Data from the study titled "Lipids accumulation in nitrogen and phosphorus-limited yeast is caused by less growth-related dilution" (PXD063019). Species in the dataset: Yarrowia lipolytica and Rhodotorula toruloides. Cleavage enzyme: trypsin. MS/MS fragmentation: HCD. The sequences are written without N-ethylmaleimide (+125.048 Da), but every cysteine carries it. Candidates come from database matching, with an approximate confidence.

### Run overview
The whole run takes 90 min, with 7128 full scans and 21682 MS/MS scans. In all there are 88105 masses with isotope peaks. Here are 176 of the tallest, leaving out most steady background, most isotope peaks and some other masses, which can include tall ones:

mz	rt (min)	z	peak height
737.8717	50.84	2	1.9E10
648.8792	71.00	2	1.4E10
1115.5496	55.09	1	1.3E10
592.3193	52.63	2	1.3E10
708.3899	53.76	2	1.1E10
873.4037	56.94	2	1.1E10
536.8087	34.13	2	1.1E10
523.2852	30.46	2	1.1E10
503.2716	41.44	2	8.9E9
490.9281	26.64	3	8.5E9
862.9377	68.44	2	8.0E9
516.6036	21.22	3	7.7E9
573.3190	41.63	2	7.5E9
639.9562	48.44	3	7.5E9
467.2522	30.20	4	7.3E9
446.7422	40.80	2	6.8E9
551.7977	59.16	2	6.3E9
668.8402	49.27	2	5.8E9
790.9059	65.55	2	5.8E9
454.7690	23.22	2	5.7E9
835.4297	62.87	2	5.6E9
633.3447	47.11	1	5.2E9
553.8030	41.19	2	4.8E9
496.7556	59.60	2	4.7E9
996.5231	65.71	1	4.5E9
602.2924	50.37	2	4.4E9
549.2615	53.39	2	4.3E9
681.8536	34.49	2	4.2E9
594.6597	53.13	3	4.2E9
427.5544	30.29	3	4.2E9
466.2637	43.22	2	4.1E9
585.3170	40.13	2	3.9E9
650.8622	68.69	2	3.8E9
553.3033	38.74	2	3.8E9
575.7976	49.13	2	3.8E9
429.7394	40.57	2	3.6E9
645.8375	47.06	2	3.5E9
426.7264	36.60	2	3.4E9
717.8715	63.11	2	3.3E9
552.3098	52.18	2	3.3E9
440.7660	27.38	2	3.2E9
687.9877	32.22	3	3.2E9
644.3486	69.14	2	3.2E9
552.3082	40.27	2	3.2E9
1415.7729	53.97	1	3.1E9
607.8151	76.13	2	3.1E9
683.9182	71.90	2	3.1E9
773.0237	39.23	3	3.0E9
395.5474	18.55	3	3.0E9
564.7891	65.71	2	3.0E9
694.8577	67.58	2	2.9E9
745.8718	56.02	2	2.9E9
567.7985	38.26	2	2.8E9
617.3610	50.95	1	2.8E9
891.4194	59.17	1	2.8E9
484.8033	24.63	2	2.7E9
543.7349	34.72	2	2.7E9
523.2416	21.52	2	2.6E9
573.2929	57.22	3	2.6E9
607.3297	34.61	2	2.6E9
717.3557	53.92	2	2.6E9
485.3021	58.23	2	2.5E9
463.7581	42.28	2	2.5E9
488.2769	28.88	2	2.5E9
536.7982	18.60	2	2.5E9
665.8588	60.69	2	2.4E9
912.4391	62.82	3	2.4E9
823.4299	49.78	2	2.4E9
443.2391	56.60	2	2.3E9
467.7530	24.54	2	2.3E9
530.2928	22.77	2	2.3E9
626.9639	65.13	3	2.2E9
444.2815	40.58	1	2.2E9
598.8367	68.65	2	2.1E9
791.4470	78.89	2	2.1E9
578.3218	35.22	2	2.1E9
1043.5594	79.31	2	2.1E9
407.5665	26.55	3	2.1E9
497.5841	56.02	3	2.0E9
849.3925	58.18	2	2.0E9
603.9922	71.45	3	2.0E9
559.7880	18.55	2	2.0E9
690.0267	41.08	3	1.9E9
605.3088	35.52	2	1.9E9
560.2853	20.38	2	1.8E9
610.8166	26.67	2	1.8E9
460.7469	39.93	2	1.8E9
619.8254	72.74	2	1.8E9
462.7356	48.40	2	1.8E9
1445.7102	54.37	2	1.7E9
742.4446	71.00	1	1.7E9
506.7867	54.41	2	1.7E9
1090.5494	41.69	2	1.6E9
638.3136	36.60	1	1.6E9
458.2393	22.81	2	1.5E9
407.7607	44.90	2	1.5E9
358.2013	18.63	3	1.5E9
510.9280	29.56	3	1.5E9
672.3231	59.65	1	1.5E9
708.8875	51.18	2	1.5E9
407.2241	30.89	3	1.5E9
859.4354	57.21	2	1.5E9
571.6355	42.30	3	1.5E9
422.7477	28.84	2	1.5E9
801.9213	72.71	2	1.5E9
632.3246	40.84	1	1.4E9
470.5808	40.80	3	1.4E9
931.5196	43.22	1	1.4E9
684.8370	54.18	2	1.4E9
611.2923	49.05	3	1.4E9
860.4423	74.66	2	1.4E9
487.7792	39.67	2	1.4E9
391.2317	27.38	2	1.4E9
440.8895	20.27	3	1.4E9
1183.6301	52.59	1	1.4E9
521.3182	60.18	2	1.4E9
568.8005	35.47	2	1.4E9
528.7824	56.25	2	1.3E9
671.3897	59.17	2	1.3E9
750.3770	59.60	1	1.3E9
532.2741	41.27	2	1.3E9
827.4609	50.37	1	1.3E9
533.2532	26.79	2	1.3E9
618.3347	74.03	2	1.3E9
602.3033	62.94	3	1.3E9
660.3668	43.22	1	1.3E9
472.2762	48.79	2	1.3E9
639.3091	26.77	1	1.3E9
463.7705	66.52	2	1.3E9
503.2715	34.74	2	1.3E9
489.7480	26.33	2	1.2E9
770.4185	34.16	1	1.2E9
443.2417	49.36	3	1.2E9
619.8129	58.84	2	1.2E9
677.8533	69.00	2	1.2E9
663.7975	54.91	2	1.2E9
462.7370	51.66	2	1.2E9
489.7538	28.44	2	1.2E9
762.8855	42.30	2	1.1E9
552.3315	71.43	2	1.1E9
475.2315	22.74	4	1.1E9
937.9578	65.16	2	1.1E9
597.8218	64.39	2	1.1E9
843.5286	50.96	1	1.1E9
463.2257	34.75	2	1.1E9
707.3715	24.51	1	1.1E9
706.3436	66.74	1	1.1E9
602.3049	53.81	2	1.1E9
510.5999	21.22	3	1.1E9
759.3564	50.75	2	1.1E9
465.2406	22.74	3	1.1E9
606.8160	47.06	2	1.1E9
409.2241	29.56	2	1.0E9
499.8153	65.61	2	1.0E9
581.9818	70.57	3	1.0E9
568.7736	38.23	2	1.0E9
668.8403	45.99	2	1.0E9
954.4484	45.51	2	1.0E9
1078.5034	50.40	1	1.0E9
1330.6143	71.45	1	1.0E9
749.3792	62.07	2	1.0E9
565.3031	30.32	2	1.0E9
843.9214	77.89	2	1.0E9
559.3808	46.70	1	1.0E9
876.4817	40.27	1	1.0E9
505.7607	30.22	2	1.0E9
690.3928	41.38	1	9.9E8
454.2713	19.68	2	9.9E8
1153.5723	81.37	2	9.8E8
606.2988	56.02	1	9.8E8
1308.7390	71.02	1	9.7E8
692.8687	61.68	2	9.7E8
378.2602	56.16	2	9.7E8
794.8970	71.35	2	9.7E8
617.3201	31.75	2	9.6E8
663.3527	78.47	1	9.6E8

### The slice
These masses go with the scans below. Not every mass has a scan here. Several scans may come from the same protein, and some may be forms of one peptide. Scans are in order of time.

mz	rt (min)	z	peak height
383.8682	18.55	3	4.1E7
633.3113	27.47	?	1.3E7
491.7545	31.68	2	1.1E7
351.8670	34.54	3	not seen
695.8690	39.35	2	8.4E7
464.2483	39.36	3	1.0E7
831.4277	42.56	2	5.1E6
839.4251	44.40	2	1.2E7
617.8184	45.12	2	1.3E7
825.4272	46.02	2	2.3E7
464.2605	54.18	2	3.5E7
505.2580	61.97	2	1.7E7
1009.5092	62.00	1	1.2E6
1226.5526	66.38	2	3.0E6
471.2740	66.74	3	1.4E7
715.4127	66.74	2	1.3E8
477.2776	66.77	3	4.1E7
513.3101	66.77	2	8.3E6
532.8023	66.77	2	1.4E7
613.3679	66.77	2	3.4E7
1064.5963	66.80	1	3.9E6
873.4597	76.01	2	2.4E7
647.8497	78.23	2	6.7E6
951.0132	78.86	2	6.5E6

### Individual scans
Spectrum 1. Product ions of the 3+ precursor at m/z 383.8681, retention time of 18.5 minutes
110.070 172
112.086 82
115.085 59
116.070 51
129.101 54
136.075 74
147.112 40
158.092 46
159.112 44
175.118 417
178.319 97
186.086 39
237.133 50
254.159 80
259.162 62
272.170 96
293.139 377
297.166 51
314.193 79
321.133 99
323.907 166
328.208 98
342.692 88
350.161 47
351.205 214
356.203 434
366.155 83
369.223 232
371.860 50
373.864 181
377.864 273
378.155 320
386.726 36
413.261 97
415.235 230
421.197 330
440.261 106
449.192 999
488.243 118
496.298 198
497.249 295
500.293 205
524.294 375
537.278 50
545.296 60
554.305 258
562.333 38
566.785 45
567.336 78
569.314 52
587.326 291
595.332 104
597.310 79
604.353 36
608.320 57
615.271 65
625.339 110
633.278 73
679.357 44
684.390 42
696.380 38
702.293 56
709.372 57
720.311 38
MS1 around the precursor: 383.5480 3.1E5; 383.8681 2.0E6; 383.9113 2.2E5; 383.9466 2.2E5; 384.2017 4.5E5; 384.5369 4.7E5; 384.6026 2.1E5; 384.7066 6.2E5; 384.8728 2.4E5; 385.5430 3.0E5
Ion assignments: no assignments
Sequence: none found

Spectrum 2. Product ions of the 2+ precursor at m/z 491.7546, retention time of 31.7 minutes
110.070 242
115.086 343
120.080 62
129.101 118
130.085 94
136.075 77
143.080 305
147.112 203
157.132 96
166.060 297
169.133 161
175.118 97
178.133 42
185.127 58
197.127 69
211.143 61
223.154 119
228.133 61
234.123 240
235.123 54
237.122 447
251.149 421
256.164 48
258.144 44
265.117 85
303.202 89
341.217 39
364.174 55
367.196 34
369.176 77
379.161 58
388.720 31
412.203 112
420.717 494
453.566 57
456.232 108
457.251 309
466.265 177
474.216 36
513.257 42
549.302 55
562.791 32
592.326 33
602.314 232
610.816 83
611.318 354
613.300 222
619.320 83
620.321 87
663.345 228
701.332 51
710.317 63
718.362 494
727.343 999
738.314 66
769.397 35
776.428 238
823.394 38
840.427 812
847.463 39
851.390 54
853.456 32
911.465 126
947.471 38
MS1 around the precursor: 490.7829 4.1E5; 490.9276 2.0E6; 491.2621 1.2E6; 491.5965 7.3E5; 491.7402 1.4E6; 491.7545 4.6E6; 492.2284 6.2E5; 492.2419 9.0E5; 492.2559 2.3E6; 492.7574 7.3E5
Ion assignments: 115.086 a2 | 129.101 y1-H2O | 130.085 y1-NH3 | 136.075 immonium Y | 143.080 b2 | 147.112 y1 | 157.132 int AL-CO | 185.127 int AL | 228.133 int LN | 256.164 b3 | 303.202 y3 | 364.174 y6²⁺ | 388.720 y7-CH4SO²⁺ | 412.203 y7-NH3²⁺ | 420.717 y7²⁺ | 456.232 y8²⁺ | 466.265 y4 | 549.302 y5-CH4SO | 613.300 y5 | 663.345 y6-CH4SO | 710.317 y6-NH3 | 727.343 y6 | 776.428 y7-CH4SO | 823.394 y7-NH3 | 840.427 y7 | 847.463 y8-CH4SO | 911.465 y8
Sequence: AALNM[Oxidation]YGVK
Confidence: 99%
Next best: none in contention
Protein: Short-chain dehydrogenase/reductase SDR family protein (FGENESH: predicted gene_1.829, A0A0K3C7Y8)

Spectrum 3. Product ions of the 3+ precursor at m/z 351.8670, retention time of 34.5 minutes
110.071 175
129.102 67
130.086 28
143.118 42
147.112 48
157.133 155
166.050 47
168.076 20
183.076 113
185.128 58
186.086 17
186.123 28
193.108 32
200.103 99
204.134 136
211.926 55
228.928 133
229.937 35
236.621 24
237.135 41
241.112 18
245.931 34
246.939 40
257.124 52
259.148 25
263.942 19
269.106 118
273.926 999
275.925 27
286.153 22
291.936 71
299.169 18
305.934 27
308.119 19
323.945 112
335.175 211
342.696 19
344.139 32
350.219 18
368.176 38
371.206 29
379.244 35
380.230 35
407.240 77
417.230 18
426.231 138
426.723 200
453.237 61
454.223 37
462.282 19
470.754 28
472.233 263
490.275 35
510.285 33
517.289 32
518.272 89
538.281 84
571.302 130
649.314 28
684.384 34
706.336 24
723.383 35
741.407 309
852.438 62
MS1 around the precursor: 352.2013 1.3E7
Ion assignments: 110.071 immonium H | 129.102 y1-H2O | 130.086 y1-NH3 | 147.112 y1 | 157.133 a2 | 185.128 b2 | 186.123 y2-H2O | 204.134 y2 | 236.621 y4²⁺ | 257.124 int AQG | 286.153 y5²⁺ | 299.169 int QGL | 335.175 y3 | 342.696 y6²⁺ | 350.219 int LVH | 368.176 int VHM | 371.206 y7²⁺ | 407.240 int GLVH | 426.723 y8-NH3²⁺ | 454.223 y4-H2O | 470.754 y9²⁺ | 472.233 y4 | 571.302 y5 | 684.384 y6 | 741.407 y7 | 852.438 y8-NH3
Sequence: IAQGLVHMGK
Confidence: 99%
Next best: none in contention
Protein: 26S proteasome regulatory subunit RPN1 (FGENESH: predicted gene_10.198, A0A0K3CM27)

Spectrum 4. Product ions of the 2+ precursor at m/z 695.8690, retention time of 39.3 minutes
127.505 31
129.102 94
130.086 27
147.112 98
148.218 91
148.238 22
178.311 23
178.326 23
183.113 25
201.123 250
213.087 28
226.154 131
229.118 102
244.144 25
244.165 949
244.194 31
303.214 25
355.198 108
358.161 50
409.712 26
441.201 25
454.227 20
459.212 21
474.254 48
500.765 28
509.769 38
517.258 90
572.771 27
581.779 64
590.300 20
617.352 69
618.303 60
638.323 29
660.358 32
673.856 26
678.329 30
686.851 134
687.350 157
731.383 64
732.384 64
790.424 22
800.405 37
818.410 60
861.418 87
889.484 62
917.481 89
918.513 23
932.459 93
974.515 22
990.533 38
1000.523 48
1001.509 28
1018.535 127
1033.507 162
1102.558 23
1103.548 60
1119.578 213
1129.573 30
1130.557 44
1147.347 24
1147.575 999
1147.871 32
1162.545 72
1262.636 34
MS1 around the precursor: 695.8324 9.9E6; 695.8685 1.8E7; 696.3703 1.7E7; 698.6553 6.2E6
Ion assignments: 129.102 y1-H2O | 130.086 y1-NH3 | 147.112 y1 | 183.113 int LS-H2O | 201.123 int LS | 226.154 y2-H2O | 244.165 y2 | 355.198 y3-H2O | 409.712 b7²⁺ | 474.254 y4 | 500.765 b9-H2O²⁺ | 509.769 b9²⁺ | 590.300 a5 | 618.303 b5 | 660.358 y6 | 686.851 precursor-H2O²⁺ | 687.350 precursor-NH3²⁺ | 731.383 b6 | 790.424 a7 | 800.405 b7-H2O | 818.410 b7 | 889.484 a8 | 917.481 b8 | 990.533 a9 | 1000.523 b9-H2O | 1001.509 b9-NH3 | 1018.535 b9 | 1119.578 a10 | 1129.573 b10-H2O | 1130.557 b10-NH3 | 1147.575 b10
Sequence: RFGQELSVTEPK
Confidence: 99%
Next best: none in contention
Protein: 26S proteasome regulatory subunit RPN1 (FGENESH: predicted gene_10.198, A0A0K3CM27)

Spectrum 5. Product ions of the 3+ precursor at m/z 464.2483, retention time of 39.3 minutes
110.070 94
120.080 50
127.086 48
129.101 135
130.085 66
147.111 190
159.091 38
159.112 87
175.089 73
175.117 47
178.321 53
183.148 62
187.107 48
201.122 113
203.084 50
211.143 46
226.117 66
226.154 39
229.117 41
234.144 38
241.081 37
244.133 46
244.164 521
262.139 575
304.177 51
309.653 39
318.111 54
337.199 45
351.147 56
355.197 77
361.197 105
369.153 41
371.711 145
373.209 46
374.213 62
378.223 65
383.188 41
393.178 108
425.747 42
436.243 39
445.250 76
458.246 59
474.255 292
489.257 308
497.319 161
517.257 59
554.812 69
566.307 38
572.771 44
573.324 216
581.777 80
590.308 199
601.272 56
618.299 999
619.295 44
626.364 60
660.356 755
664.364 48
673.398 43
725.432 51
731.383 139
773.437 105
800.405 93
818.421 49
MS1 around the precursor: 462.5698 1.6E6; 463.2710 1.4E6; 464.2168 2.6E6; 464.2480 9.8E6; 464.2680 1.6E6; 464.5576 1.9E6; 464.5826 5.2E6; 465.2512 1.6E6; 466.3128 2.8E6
The same neutral mass as scan 4, in a different charge state and at about the same time. The peaks in common include scan 4's b5, b6, b7, y1, y2, y4 and y6.
Ion assignments: 120.080 immonium F | 129.101 y1-H2O | 130.085 y1-NH3 | 147.111 y1 | 187.107 y3²⁺ | 201.122 int LS | 226.154 y2-H2O | 229.117 y4-NH3²⁺ | 244.164 y2 | 304.177 b2 | 309.653 b5²⁺ | 355.197 y3-H2O | 361.197 b3 | 373.209 y3 | 378.223 y7-H2O²⁺ | 458.246 precursor-H2O³⁺ | 474.255 y4 | 489.257 b4 | 573.324 y5 | 590.308 a5 | 601.272 b5-NH3 | 618.299 b5 | 660.356 y6 | 731.383 b6 | 773.437 y7 | 800.405 b7-H2O | 818.421 b7
Sequence: RFGQELSVTEPK
Confidence: 99%
Next best: none in contention
Protein: 26S proteasome regulatory subunit RPN1 (FGENESH: predicted gene_10.198, A0A0K3CM27)

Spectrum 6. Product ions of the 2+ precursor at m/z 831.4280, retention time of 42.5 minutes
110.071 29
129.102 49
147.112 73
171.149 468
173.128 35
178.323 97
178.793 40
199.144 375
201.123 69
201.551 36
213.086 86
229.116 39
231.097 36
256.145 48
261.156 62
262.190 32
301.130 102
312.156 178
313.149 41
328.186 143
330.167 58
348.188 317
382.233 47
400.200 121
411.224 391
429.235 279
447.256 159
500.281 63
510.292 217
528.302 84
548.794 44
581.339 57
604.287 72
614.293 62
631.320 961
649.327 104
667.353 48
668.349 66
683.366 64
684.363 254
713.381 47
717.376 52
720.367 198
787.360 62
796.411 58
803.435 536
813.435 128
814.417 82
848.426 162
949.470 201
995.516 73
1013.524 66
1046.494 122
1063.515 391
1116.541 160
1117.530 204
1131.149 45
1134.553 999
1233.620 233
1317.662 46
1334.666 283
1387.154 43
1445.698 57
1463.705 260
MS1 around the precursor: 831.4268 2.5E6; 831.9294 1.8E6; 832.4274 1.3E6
Ion assignments: 129.102 y1-H2O | 147.112 y1 | 171.149 a2 | 173.128 int TV-CO | 199.144 b2 | 201.123 int TV | 213.086 int ET-H2O | 229.116 int VE | 231.097 int ET | 261.156 y2 | 312.156 int VET-H2O | 328.186 b3 | 330.167 int VET | 348.188 y3 | 411.224 b4-H2O | 429.235 b4 | 447.256 y4 | 510.292 b5-H2O | 528.302 b5 | 631.320 y5-H2O | 649.327 y5 | 713.381 b7 | 720.367 y6 | 796.411 b8-H2O | 848.426 y7 | 949.470 y8 | 995.516 b10-H2O | 1013.524 b10 | 1046.494 y9-NH3 | 1063.515 y9 | 1116.541 y10-H2O | 1117.530 y10-NH3 | 1134.553 y10 | 1233.620 y11 | 1334.666 y12 | 1445.698 y13-H2O | 1463.705 y13
Sequence: VVETVANTQAW[Oxidation]VSNK
Confidence: 90%
Next best: none in contention
Protein: FGENESH: predicted gene_16.44 protein (FGENESH: predicted gene_16.44, A0A0K3CR26)

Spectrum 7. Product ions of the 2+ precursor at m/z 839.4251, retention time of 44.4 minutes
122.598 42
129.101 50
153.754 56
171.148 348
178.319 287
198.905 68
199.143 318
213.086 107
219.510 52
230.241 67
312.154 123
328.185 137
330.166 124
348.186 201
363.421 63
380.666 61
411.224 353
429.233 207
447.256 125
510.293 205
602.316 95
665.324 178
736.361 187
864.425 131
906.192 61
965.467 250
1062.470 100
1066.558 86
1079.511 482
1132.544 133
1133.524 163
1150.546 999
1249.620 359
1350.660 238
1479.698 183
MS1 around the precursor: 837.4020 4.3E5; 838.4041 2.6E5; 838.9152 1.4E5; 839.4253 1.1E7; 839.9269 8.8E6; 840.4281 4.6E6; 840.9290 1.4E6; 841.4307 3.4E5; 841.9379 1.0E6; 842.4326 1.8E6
Against scan 6, the neutral mass is about 15.99 Da heavier. The peaks in common include scan 6's b2, b3, b4, y3 and y4. Shifted by that mass: scan 6's y5 to 665.324, y6 to 736.361, y7 to 864.425, y8 to 965.467, y9 to 1079.511.
Ion assignments: 129.101 y1-H2O | 171.148 a2 | 199.143 b2 | 312.154 int VET-H2O | 328.185 b3 | 330.166 int VET | 348.186 y3 | 411.224 b4-H2O | 429.233 b4 | 447.256 y4 | 510.293 b5-H2O | 665.324 y5 | 736.361 y6 | 864.425 y7 | 965.467 y8 | 1079.511 y9 | 1132.544 y10-H2O | 1133.524 y10-NH3 | 1150.546 y10 | 1249.620 y11 | 1350.660 y12 | 1479.698 y13
Sequence: VVETVANTQAW[Dioxidation]VSNK
Confidence: 90%
Next best: none in contention
Protein: FGENESH: predicted gene_16.44 protein (FGENESH: predicted gene_16.44, A0A0K3CR26)

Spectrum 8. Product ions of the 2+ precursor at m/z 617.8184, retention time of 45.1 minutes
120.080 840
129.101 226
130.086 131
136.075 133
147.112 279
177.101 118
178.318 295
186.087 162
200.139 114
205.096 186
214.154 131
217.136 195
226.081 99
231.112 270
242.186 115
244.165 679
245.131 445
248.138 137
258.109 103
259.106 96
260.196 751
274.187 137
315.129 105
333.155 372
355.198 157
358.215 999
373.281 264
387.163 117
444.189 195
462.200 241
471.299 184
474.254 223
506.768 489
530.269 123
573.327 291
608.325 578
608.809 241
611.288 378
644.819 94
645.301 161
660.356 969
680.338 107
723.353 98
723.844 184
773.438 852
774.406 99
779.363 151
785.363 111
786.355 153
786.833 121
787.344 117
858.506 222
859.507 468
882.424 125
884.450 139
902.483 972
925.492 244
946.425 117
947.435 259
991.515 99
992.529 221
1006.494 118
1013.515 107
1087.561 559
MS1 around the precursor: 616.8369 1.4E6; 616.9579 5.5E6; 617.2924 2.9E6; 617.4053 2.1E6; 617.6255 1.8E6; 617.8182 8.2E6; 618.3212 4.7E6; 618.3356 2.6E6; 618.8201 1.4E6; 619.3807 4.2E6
Relative to scan 5, the neutral mass is about 156.10 Da lighter. The peaks in common include scan 5's y1, y2, y4, y5, y6 and y7. Moved by the same mass: scan 5's b3 to 205.096 (b2 here), b4 to 333.155 (b3 here), b5 to 462.200 (b4 here).
Ion assignments: 120.080 immonium F | 129.101 y1-H2O | 130.086 y1-NH3 | 147.112 y1 | 177.101 a2 | 186.087 int GQ | 205.096 b2 | 244.165 y2 | 258.109 int QE | 315.129 int GQE | 333.155 b3 | 355.198 y3-H2O | 444.189 b4-H2O | 462.200 b4 | 474.254 y4 | 506.768 y9-H2O²⁺ | 573.327 y5 | 608.809 precursor-H2O²⁺ | 660.356 y6 | 773.438 y7 | 902.483 y8 | 1013.515 y9-NH3 | 1087.561 y10
Sequence: FGQELSVTEPK
Confidence: 99%
Next best: none in contention
Protein: 26S proteasome regulatory subunit RPN1 (FGENESH: predicted gene_10.198, A0A0K3CM27)

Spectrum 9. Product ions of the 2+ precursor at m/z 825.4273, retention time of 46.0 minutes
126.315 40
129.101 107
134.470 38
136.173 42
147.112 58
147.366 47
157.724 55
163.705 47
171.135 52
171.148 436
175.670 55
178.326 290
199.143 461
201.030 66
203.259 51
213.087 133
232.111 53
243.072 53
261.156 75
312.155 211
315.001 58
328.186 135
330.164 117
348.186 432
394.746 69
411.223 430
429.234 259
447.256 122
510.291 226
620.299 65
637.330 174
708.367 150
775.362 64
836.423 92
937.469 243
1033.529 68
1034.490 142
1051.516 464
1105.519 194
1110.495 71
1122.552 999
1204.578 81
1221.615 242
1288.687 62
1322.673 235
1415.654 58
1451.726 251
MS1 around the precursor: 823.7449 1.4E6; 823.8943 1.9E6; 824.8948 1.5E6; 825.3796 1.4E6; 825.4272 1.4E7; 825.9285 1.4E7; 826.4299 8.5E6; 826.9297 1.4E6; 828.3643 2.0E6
Against scan 6, the neutral mass is about 12.00 Da lighter. Recurring here: scan 6's b2, b3, b4, y1, y2, y3 and y4. Shifted by that mass: that scan's y5 to 637.330, y6 to 708.367, y7 to 836.423, y8 to 937.469, y9 to 1051.516.
Ion assignments: 129.101 y1-H2O | 147.112 y1 | 171.148 a2 | 199.143 b2 | 261.156 y2 | 312.155 int VET-H2O | 328.186 b3 | 330.164 int VET | 348.186 y3 | 411.223 b4-H2O | 429.234 b4 | 447.256 y4 | 510.291 b5-H2O | 620.299 y5-NH3 | 637.330 y5 | 708.367 y6 | 836.423 y7 | 937.469 y8 | 1034.490 y9-NH3 | 1051.516 y9 | 1105.519 y10-NH3 | 1122.552 y10 | 1204.578 y11-NH3 | 1221.615 y11 | 1322.673 y12 | 1451.726 y13
Sequence: VVETVANTQAW[Trp->Kynurenin]VSNK
Confidence: 90%
Next best: none in contention
Protein: FGENESH: predicted gene_16.44 protein (FGENESH: predicted gene_16.44, A0A0K3CR26)

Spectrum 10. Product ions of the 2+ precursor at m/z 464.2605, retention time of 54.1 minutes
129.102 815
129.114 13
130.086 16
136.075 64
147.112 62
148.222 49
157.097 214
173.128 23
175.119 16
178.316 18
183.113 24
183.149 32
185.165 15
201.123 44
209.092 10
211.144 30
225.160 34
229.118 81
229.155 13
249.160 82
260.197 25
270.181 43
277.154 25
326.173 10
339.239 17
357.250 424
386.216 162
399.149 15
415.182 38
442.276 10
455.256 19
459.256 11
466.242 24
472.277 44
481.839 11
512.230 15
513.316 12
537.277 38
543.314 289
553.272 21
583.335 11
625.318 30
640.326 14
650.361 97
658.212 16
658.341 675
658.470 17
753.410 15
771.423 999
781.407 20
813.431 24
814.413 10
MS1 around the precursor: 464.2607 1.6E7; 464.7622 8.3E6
Ion assignments: 129.102 a2 | 130.086 y1-NH3 | 147.112 y1 | 157.097 b2 | 183.149 int PL-CO | 201.123 int LD-CO | 211.144 int PL | 229.118 int LD | 260.197 y2 | 270.181 b3 | 326.173 int DPL | 339.239 y3-H2O | 357.250 y3 | 386.216 y7²⁺ | 399.149 int DADP | 415.182 int LDAD | 455.256 precursor-H2O²⁺ | 472.277 y4 | 543.314 y5 | 640.326 y6-H2O | 658.341 y6 | 753.410 y7-H2O | 771.423 y7 | 781.407 b8
Sequence: GVLDADPLK
Confidence: 99%
Next best: none in contention
Protein: FGENESH: predicted gene_7.313 protein (FGENESH: predicted gene_7.313, A0A0K3CHG7)

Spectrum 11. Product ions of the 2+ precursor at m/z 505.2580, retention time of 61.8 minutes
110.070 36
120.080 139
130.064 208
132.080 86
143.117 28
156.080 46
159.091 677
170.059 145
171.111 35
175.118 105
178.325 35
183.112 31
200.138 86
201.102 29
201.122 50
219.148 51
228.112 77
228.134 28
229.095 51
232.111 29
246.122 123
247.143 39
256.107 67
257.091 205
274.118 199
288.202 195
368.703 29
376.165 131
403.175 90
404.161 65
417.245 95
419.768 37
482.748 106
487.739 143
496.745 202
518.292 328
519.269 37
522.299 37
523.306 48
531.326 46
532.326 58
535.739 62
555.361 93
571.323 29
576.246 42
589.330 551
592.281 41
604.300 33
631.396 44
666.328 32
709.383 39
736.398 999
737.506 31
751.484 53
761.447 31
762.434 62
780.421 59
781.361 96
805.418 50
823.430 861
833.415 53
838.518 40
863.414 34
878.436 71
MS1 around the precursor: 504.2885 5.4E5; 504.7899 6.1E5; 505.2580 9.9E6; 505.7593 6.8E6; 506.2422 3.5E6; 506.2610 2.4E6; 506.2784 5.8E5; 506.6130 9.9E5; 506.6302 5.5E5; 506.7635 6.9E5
Ion assignments: 120.080 immonium F | 159.091 immonium W | 175.118 y1 | 246.122 a2 | 256.107 b2-H2O | 274.118 b2 | 288.202 y2 | 368.703 y6²⁺ | 403.175 b3-H2O | 417.245 y3 | 496.745 precursor-NH3²⁺ | 518.292 y4 | 571.323 y5-H2O | 589.330 y5 | 736.398 y6 | 805.418 y7-H2O | 823.430 y7
Sequence: WSFATELR
Confidence: 99%
Next best: none in contention
Protein: Inactive metallocarboxypeptidase ECM14 (AAT19DRAFT_13197, A0A2T0ADT9)

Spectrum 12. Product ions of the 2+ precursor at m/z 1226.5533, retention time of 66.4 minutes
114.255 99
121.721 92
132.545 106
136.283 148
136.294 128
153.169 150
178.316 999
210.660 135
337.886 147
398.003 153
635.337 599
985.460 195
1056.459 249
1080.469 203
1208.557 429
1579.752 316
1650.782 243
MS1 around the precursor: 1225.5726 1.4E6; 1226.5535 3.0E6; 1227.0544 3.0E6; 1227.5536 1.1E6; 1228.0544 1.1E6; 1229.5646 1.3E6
Ion assignments: 1056.459 y10 | 1579.752 y15 | 1650.782 y16
Sequence: SAEEEQQAPNALQAGADADFFSR
Confidence: 60%
Next best: another sequence or form 40%
Protein: Cation-transporting P-type ATPase N-terminal domain-containing protein (FGENESH: predicted gene_3.262, A0A0K3CBM8), if the peptide is right

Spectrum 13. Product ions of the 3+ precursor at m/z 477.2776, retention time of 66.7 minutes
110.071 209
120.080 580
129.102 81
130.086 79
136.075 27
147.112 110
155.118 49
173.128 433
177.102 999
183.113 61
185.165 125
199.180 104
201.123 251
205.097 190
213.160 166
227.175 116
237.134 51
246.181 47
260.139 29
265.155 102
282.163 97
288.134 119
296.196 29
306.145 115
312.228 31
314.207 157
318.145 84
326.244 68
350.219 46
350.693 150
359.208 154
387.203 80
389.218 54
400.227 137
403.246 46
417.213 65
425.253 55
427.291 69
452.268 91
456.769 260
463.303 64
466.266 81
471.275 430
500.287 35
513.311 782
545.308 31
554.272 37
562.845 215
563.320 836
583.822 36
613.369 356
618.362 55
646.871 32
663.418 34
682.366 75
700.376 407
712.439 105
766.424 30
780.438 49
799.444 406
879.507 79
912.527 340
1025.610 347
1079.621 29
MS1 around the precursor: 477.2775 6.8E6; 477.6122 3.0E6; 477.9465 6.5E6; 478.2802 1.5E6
Ion assignments: 110.071 immonium H | 120.080 immonium F | 129.102 y1-H2O | 130.086 y1-NH3 | 136.075 immonium Y | 147.112 y1 | 173.128 int TV-CO | 177.102 a2 | 183.113 int TV-H2O | 185.165 int VL-CO | 199.180 int LL-CO | 201.123 int TV | 205.097 b2 | 213.160 int VL | 227.175 int LL | 237.134 int VH | 246.181 y2 | 282.163 y5²⁺ | 288.134 b3-H2O | 296.196 int TVL-H2O | 306.145 b3 | 314.207 int TVL | 318.145 int PGY | 326.244 int VLL | 350.219 int LVH | 350.693 y6²⁺ | 387.203 b4-H2O | 400.227 y7²⁺ | 417.213 int PGYV | 425.253 b8-H2O²⁺ | 427.291 int TVLL | 456.769 y8²⁺ | 463.303 int LLVH | 466.266 y4 | 471.275 precursor-H2O³⁺ | 500.287 b5-H2O | 513.311 y9²⁺ | 562.845 y10²⁺ | 563.320 y5 | 583.822 b11-H2O²⁺ | 613.369 y11²⁺ | 700.376 y6 | 712.439 b7-H2O | 799.444 y7 | 912.527 y8 | 1025.610 y9
Sequence: GFTVLLVHPGYVK
Confidence: 99%
Next best: none in contention
Protein: Short-chain dehydrogenase/reductase SDR family protein (FGENESH: predicted gene_1.829, A0A0K3C7Y8)

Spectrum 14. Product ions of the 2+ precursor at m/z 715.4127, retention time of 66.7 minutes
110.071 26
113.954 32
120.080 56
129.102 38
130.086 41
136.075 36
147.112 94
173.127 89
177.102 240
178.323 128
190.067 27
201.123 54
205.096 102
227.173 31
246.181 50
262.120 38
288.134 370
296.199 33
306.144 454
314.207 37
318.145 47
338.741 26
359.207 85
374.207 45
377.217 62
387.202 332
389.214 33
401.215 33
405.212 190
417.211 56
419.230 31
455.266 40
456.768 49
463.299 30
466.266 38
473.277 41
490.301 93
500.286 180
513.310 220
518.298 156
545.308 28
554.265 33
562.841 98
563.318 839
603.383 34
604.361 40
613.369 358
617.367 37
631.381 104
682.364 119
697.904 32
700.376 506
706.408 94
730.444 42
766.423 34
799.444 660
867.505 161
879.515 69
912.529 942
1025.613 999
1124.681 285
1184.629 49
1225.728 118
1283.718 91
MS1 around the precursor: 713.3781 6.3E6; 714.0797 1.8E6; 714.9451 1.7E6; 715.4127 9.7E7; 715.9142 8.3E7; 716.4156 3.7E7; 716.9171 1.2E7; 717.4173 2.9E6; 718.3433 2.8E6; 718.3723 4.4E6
The same neutral mass as scan 13, in a different charge state and at about the same time. Recurring here: scan 13's y6, y7, y8, y8²⁺, y9, y9²⁺, y10²⁺ and y11²⁺.
Ion assignments: 110.071 immonium H | 120.080 immonium F | 129.102 y1-H2O | 130.086 y1-NH3 | 136.075 immonium Y | 147.112 y1 | 173.127 int TV-CO | 177.102 a2 | 201.123 int TV | 205.096 b2 | 227.173 int LL | 246.181 y2 | 288.134 b3-H2O | 296.199 int TVL-H2O | 306.144 b3 | 314.207 int TVL | 318.145 int PGY | 377.217 a4 | 387.202 b4-H2O | 405.212 b4 | 417.211 int PGYV | 456.768 y8²⁺ | 463.299 int LLVH | 466.266 y4 | 490.301 a5 | 500.286 b5-H2O | 513.310 y9²⁺ | 518.298 b5 | 562.841 y10²⁺ | 563.318 y5 | 603.383 a6 | 604.361 y11-H2O²⁺ | 613.369 y11²⁺ | 631.381 b6 | 700.376 y6 | 706.408 precursor-H2O²⁺ | 730.444 b7 | 799.444 y7 | 867.505 b8 | 912.529 y8 | 1025.613 y9 | 1124.681 y10 | 1225.728 y11 | 1283.718 b12
Sequence: GFTVLLVHPGYVK
Confidence: 99%
Next best: none in contention
Protein: Short-chain dehydrogenase/reductase SDR family protein (FGENESH: predicted gene_1.829, A0A0K3C7Y8)

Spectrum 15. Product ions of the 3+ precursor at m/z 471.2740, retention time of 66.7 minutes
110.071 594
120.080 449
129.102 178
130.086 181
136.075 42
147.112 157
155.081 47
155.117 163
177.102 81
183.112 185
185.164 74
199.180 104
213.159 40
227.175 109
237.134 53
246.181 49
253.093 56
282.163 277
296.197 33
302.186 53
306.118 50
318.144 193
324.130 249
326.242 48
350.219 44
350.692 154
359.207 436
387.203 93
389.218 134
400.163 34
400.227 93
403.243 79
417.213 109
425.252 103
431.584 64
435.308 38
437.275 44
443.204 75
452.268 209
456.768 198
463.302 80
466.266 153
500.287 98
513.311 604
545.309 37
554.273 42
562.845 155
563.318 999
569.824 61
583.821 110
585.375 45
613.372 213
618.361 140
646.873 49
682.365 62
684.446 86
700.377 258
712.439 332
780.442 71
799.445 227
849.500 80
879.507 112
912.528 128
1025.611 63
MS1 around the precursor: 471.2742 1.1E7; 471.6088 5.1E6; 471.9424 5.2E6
Relative to scan 14, this peptide measures about 18.01 Da lighter. Shared peaks include that scan's y5, y6, y7, y8, y8²⁺, y9, y9²⁺ and y10²⁺. Shifted by that mass: scan 14's b4 to 387.203, b5 to 500.287, b6 to 613.372, b7 to 712.439, b8 to 849.500.
Ion assignments: 110.071 immonium H | 120.080 immonium F | 129.102 y1-H2O | 130.086 y1-NH3 | 136.075 immonium Y | 147.112 y1 | 155.081 int PG | 155.117 int T[Dehydrated]V-CO | 177.102 a2 | 183.112 int T[Dehydrated]V | 185.164 int VL-CO | 199.180 int LL-CO | 213.159 int VL | 227.175 int LL | 237.134 int VH | 246.181 y2 | 282.163 y5²⁺ | 296.197 int T[Dehydrated]VL | 318.144 int PGY | 326.242 int VLL | 350.219 int LVH | 350.692 y6²⁺ | 359.207 a4 | 387.203 b4 | 400.227 y7²⁺ | 403.243 y11³⁺ | 417.213 int PGYV | 425.252 b8²⁺ | 452.268 y12³⁺ | 456.768 y8²⁺ | 463.302 int LLVH | 466.266 y4 | 500.287 b5 | 513.311 y9²⁺ | 562.845 y10²⁺ | 563.318 y5 | 583.821 b11²⁺ | 585.375 a6 | 613.372 b6 | 684.446 a7 | 700.377 y6 | 712.439 b7 | 799.445 y7 | 849.500 b8 | 912.528 y8 | 1025.611 y9
Sequence: GFT[Dehydrated]VLLVHPGYVK
Confidence: 85%
Next best: another sequence or form 15%
Protein: Short-chain dehydrogenase/reductase SDR family protein (FGENESH: predicted gene_1.829, A0A0K3C7Y8)

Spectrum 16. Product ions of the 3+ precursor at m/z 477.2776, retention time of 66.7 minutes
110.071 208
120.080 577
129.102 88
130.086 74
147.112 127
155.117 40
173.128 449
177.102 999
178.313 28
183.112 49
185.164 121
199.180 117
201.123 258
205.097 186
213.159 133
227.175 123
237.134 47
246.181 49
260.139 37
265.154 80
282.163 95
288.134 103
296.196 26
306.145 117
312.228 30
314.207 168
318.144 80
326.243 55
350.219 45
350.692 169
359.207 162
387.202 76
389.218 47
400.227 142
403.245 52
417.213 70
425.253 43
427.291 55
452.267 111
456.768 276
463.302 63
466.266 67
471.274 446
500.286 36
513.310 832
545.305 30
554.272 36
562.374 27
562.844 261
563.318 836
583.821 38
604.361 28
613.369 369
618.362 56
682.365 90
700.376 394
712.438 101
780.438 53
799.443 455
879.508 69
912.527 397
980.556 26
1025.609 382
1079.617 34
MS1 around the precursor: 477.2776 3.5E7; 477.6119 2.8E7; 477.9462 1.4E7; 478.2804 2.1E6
Same precursor as scan 13 and at about the same time. Recurring here: scan 13's y7, y7²⁺, y8, y8²⁺, y9, y9²⁺, y10²⁺ and y11²⁺.
Ion assignments: 110.071 immonium H | 120.080 immonium F | 129.102 y1-H2O | 130.086 y1-NH3 | 147.112 y1 | 173.128 int TV-CO | 177.102 a2 | 183.112 int TV-H2O | 185.164 int VL-CO | 199.180 int LL-CO | 201.123 int TV | 205.097 b2 | 213.159 int VL | 227.175 int LL | 237.134 int VH | 246.181 y2 | 282.163 y5²⁺ | 288.134 b3-H2O | 296.196 int TVL-H2O | 306.145 b3 | 314.207 int TVL | 318.144 int PGY | 326.243 int VLL | 350.219 int LVH | 350.692 y6²⁺ | 387.202 b4-H2O | 400.227 y7²⁺ | 417.213 int PGYV | 425.253 b8-H2O²⁺ | 427.291 int TVLL | 456.768 y8²⁺ | 463.302 int LLVH | 466.266 y4 | 471.274 precursor-H2O³⁺ | 500.286 b5-H2O | 513.310 y9²⁺ | 562.844 y10²⁺ | 563.318 y5 | 583.821 b11-H2O²⁺ | 604.361 y11-H2O²⁺ | 613.369 y11²⁺ | 700.376 y6 | 712.438 b7-H2O | 799.443 y7 | 912.527 y8 | 1025.609 y9
Sequence: GFTVLLVHPGYVK
Confidence: 99%
Next best: none in contention
Protein: Short-chain dehydrogenase/reductase SDR family protein (FGENESH: predicted gene_1.829, A0A0K3C7Y8)

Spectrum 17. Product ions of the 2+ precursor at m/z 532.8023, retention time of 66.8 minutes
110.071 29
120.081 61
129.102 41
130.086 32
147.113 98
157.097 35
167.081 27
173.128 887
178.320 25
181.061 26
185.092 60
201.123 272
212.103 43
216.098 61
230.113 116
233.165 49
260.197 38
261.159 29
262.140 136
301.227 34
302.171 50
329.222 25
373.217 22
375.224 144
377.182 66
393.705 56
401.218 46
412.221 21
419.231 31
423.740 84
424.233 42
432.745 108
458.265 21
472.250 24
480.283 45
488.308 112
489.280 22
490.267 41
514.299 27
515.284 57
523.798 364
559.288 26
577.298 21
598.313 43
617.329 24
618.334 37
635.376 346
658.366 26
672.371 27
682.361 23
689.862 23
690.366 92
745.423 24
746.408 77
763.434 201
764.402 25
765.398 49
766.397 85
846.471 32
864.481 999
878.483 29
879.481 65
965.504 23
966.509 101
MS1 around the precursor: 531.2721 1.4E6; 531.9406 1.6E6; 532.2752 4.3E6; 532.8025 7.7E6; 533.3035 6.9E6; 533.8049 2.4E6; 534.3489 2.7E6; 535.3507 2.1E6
Ion assignments: 120.081 immonium F | 129.102 y1-H2O | 130.086 y1-NH3 | 147.113 y1 | 173.128 a2 | 201.123 b2 | 212.103 int TQ-H2O | 230.113 int TQ | 233.165 int FI-CO | 261.159 int FI | 262.140 y2 | 302.171 b3 | 373.217 y6-H2O²⁺ | 375.224 y3 | 377.182 int TQF | 412.221 b4-H2O | 423.740 y7-H2O²⁺ | 424.233 y7-NH3²⁺ | 432.745 y7²⁺ | 480.283 y8-H2O²⁺ | 488.308 y4 | 490.267 int LTQF | 523.798 precursor-H2O²⁺ | 559.288 b5-H2O | 577.298 b5 | 635.376 y5 | 672.371 b6-H2O | 745.423 y6-H2O | 746.408 y6-NH3 | 763.434 y6 | 846.471 y7-H2O | 864.481 y7
Sequence: SLTQFILDK
Confidence: 99%
Next best: none in contention
Protein: Inactive metallocarboxypeptidase ECM14 (AAT19DRAFT_13197, A0A2T0ADT9)

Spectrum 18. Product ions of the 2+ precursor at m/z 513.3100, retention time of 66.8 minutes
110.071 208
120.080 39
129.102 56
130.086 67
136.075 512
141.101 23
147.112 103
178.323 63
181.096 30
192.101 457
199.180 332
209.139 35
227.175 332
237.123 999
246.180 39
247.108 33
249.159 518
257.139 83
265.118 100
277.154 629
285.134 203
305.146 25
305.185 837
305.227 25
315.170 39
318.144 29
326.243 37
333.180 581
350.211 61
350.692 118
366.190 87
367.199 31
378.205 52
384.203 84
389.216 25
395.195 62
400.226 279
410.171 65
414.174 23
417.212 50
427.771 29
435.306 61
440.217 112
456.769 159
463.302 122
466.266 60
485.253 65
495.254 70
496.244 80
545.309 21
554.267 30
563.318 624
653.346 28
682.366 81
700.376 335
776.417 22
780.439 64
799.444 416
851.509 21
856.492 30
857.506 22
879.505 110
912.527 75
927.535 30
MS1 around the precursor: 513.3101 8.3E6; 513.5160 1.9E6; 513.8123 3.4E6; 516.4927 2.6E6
Against scan 14, the neutral mass is about 404.21 Da lighter. The two peak together, so the shorter may have broken off the longer in the ion source. Shared peaks include that scan's y1, y2, y4, y5, y6, y7, y8 and y8²⁺. Shifted by that mass: that scan's b6 to 227.175 (b2 here), b7 to 326.243 (b3 here), b8 to 463.302 (b4 here), b12 to 879.505 (b8 here).
Ion assignments: 110.071 immonium H | 129.102 y1-H2O | 130.086 y1-NH3 | 136.075 immonium Y | 147.112 y1 | 199.180 a2 | 227.175 b2 | 246.180 y2 | 318.144 int PGY | 326.243 b3 | 350.692 y6²⁺ | 400.226 y7²⁺ | 417.212 int PGYV | 435.306 a4 | 456.769 y8²⁺ | 463.302 b4 | 466.266 y4 | 563.318 y5 | 700.376 y6 | 780.439 b7 | 799.444 y7 | 851.509 a8 | 879.505 b8 | 912.527 y8
Sequence: LLVHPGYVK
Confidence: 99%
Next best: none in contention
Protein: Short-chain dehydrogenase/reductase SDR family protein (FGENESH: predicted gene_1.829, A0A0K3C7Y8)

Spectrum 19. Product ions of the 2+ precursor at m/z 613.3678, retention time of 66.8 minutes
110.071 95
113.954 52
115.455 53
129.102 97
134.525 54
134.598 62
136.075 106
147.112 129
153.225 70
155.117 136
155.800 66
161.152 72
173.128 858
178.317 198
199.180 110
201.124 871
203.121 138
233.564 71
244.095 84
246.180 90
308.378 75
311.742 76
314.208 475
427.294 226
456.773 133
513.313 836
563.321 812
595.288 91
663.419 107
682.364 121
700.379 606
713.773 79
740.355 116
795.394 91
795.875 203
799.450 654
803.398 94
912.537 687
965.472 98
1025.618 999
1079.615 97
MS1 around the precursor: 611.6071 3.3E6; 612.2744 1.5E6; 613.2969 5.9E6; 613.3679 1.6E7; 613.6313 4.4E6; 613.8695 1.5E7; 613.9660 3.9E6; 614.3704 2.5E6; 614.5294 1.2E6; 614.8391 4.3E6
Relative to scan 18, the neutral mass is about 200.12 Da heavier. The two peak together, so the shorter may have broken off the longer in the ion source. Shared peaks include scan 18's y1, y2, y5, y6, y7, y8 and y8²⁺. Moved by the same mass: that scan's b2 to 427.294 (b4 here), b4 to 663.419 (b6 here), b8 to 1079.615 (b10 here).
Ion assignments: 110.071 immonium H | 129.102 y1-H2O | 136.075 immonium Y | 147.112 y1 | 173.128 a2 | 201.124 b2 | 246.180 y2 | 314.208 b3 | 427.294 b4 | 456.773 y8²⁺ | 513.313 y9²⁺ | 563.321 y5 | 663.419 b6 | 700.379 y6 | 799.450 y7 | 912.537 y8 | 1025.618 y9 | 1079.615 b10
Sequence: TVLLVHPGYVK
Confidence: 99%
Next best: none in contention
Protein: Short-chain dehydrogenase/reductase SDR family protein (FGENESH: predicted gene_1.829, A0A0K3C7Y8)

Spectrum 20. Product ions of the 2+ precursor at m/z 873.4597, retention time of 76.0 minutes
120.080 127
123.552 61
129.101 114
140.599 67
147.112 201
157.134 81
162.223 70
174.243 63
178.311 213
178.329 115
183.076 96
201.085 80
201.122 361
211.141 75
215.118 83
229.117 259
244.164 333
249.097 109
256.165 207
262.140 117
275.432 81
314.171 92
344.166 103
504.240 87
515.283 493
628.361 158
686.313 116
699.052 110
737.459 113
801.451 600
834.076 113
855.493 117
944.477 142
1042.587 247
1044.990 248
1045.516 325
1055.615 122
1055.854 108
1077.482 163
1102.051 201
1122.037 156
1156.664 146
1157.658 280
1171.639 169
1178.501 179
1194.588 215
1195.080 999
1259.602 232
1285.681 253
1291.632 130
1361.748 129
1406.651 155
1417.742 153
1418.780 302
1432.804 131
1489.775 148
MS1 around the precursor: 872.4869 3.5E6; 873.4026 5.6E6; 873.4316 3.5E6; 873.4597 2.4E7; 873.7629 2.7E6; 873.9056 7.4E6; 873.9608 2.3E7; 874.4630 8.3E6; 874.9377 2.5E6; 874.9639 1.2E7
Ion assignments: 120.080 immonium F | 129.101 y1-H2O | 147.112 y1 | 183.076 b2-H2O | 201.085 b2 | 244.164 y2 | 314.171 b3 | 504.240 int IFNE | 686.313 b6-H2O | 801.451 y7 | 1042.587 y9 | 1171.639 y10 | 1285.681 y11
Sequence: EAIFNELQPM[Oxidation]VTIPK
Confidence: 95%
Next best: none in contention
Protein: FGENESH: predicted gene_16.44 protein (FGENESH: predicted gene_16.44, A0A0K3CR26)

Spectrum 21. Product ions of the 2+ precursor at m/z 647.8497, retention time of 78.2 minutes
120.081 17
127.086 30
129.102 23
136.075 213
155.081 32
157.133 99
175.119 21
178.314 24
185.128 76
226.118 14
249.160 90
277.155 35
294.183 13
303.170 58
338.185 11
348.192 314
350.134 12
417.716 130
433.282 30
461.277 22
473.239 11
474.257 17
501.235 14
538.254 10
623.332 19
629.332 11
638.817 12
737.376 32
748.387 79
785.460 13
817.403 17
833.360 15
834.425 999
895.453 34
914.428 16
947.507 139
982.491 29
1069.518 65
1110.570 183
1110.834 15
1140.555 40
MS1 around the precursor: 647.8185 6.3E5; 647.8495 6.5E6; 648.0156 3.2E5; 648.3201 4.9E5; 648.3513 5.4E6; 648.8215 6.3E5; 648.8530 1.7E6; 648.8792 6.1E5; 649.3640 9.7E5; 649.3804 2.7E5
Ion assignments: 136.075 immonium Y | 157.133 a2 | 175.119 y1 | 185.128 b2 | 249.160 int LY-CO | 277.155 int LY | 338.185 y2 | 348.192 b3 | 417.716 y6²⁺ | 433.282 a4 | 461.277 b4 | 474.257 y7²⁺ | 623.332 y4 | 737.376 y5 | 817.403 y6-NH3 | 834.425 y6 | 947.507 y7 | 1110.570 y8
Sequence: ALYIPNWVYR
Confidence: 99%
Next best: none in contention
Protein: ER lumen protein retaining receptor-domain containing protein (AAT19DRAFT_16555, A0A2T0A3N9)

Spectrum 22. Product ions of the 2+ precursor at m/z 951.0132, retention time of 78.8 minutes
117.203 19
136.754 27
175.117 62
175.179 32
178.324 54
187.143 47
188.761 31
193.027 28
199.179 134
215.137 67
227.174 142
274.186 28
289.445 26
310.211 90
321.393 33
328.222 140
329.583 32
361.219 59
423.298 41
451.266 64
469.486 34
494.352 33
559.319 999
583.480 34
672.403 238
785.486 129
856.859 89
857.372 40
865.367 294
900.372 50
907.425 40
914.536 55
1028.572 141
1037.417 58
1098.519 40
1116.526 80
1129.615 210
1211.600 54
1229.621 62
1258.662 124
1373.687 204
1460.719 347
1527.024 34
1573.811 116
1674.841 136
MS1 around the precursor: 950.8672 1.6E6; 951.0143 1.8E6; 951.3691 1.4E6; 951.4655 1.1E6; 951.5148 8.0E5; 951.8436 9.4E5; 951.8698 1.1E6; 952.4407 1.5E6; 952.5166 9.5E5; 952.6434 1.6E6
Ion assignments: 175.117 y1 | 187.143 int IT-CO | 199.179 a2 | 215.137 int IT | 227.174 b2 | 274.186 y2 | 310.211 b3-H2O | 328.222 b3 | 361.219 y3 | 423.298 b4-H2O | 559.319 y5 | 672.403 y6 | 785.486 y7 | 914.536 y8 | 1028.572 y9 | 1098.519 b10-H2O | 1116.526 b10 | 1129.615 y10 | 1211.600 b11-H2O | 1229.621 b11 | 1258.662 y11 | 1373.687 y12 | 1460.719 y13 | 1573.811 y14 | 1674.841 y15
Sequence: LITLSDETNELLPTSVR
Confidence: 99%
Next best: none in contention
Protein: 26S proteasome regulatory subunit RPN1 (FGENESH: predicted gene_10.198, A0A0K3CM27)

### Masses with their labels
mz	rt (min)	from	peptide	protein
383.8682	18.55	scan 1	not assigned	-
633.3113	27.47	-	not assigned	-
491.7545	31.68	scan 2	AALNM[Oxidation]YGVK	Short-chain dehydrogenase/reductase SDR family protein (A0A0K3C7Y8)
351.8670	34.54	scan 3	IAQGLVHMGK	26S proteasome regulatory subunit RPN1 (A0A0K3CM27)
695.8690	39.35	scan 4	RFGQELSVTEPK	26S proteasome regulatory subunit RPN1 (A0A0K3CM27)
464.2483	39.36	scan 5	RFGQELSVTEPK	26S proteasome regulatory subunit RPN1 (A0A0K3CM27)
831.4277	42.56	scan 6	VVETVANTQAW[Oxidation]VSNK	FGENESH: predicted gene_16.44 protein (A0A0K3CR26)
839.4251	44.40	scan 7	VVETVANTQAW[Dioxidation]VSNK	FGENESH: predicted gene_16.44 protein (A0A0K3CR26)
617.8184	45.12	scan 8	FGQELSVTEPK	26S proteasome regulatory subunit RPN1 (A0A0K3CM27)
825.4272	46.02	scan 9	VVETVANTQAW[Trp->Kynurenin]VSNK	FGENESH: predicted gene_16.44 protein (A0A0K3CR26)
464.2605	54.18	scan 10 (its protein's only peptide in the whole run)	GVLDADPLK	FGENESH: predicted gene_7.313 protein (A0A0K3CHG7) (rests on one peptide)
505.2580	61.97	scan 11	WSFATELR	Inactive metallocarboxypeptidase ECM14 (A0A2T0ADT9)
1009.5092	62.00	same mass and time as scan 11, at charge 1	WSFATELR	Inactive metallocarboxypeptidase ECM14 (A0A2T0ADT9)
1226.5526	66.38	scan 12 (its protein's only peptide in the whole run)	SAEEEQQAPNALQAGADADFFSR (uncertain)	Cation-transporting P-type ATPase N-terminal domain-containing protein (A0A0K3CBM8), if the peptide is right (rests on one peptide)
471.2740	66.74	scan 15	GFT[Dehydrated]VLLVHPGYVK	Short-chain dehydrogenase/reductase SDR family protein (A0A0K3C7Y8)
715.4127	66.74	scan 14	GFTVLLVHPGYVK	Short-chain dehydrogenase/reductase SDR family protein (A0A0K3C7Y8)
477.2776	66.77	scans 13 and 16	GFTVLLVHPGYVK	Short-chain dehydrogenase/reductase SDR family protein (A0A0K3C7Y8)
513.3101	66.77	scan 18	LLVHPGYVK	Short-chain dehydrogenase/reductase SDR family protein (A0A0K3C7Y8)
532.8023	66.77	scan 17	SLTQFILDK	Inactive metallocarboxypeptidase ECM14 (A0A2T0ADT9)
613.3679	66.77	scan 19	TVLLVHPGYVK	Short-chain dehydrogenase/reductase SDR family protein (A0A0K3C7Y8)
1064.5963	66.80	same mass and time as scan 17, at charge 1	SLTQFILDK	Inactive metallocarboxypeptidase ECM14 (A0A2T0ADT9)
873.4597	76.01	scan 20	EAIFNELQPM[Oxidation]VTIPK	FGENESH: predicted gene_16.44 protein (A0A0K3CR26)
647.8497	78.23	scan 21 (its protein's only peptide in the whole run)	ALYIPNWVYR	ER lumen protein retaining receptor-domain containing protein (A0A2T0A3N9) (rests on one peptide)
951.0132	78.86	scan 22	LITLSDETNELLPTSVR	26S proteasome regulatory subunit RPN1 (A0A0K3CM27)

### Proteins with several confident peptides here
- Scans 2, 13, 14, 15, 16, 18 and 19: 4 peptides of Short-chain dehydrogenase/reductase SDR family protein (FGENESH: predicted gene_1.829, A0A0K3C7Y8). These scans cover residues 173-181 and 190-202 of its 249 residues.
- Scans 3, 4, 5, 8 and 22: 4 peptides of 26S proteasome regulatory subunit RPN1 (FGENESH: predicted gene_10.198, A0A0K3CM27). These scans cover residues 374-385, 785-794 and 851-867 of its 940 residues.
- Scans 6, 7, 9 and 20: 2 peptides of FGENESH: predicted gene_16.44 protein (FGENESH: predicted gene_16.44, A0A0K3CR26). These scans cover residues 697-711 and 736-750 of its 793 residues.
- Scans 11 and 17: 2 peptides of Inactive metallocarboxypeptidase ECM14 (AAT19DRAFT_13197, A0A2T0ADT9). These scans cover residues 469-476 and 503-511 of its 516 residues.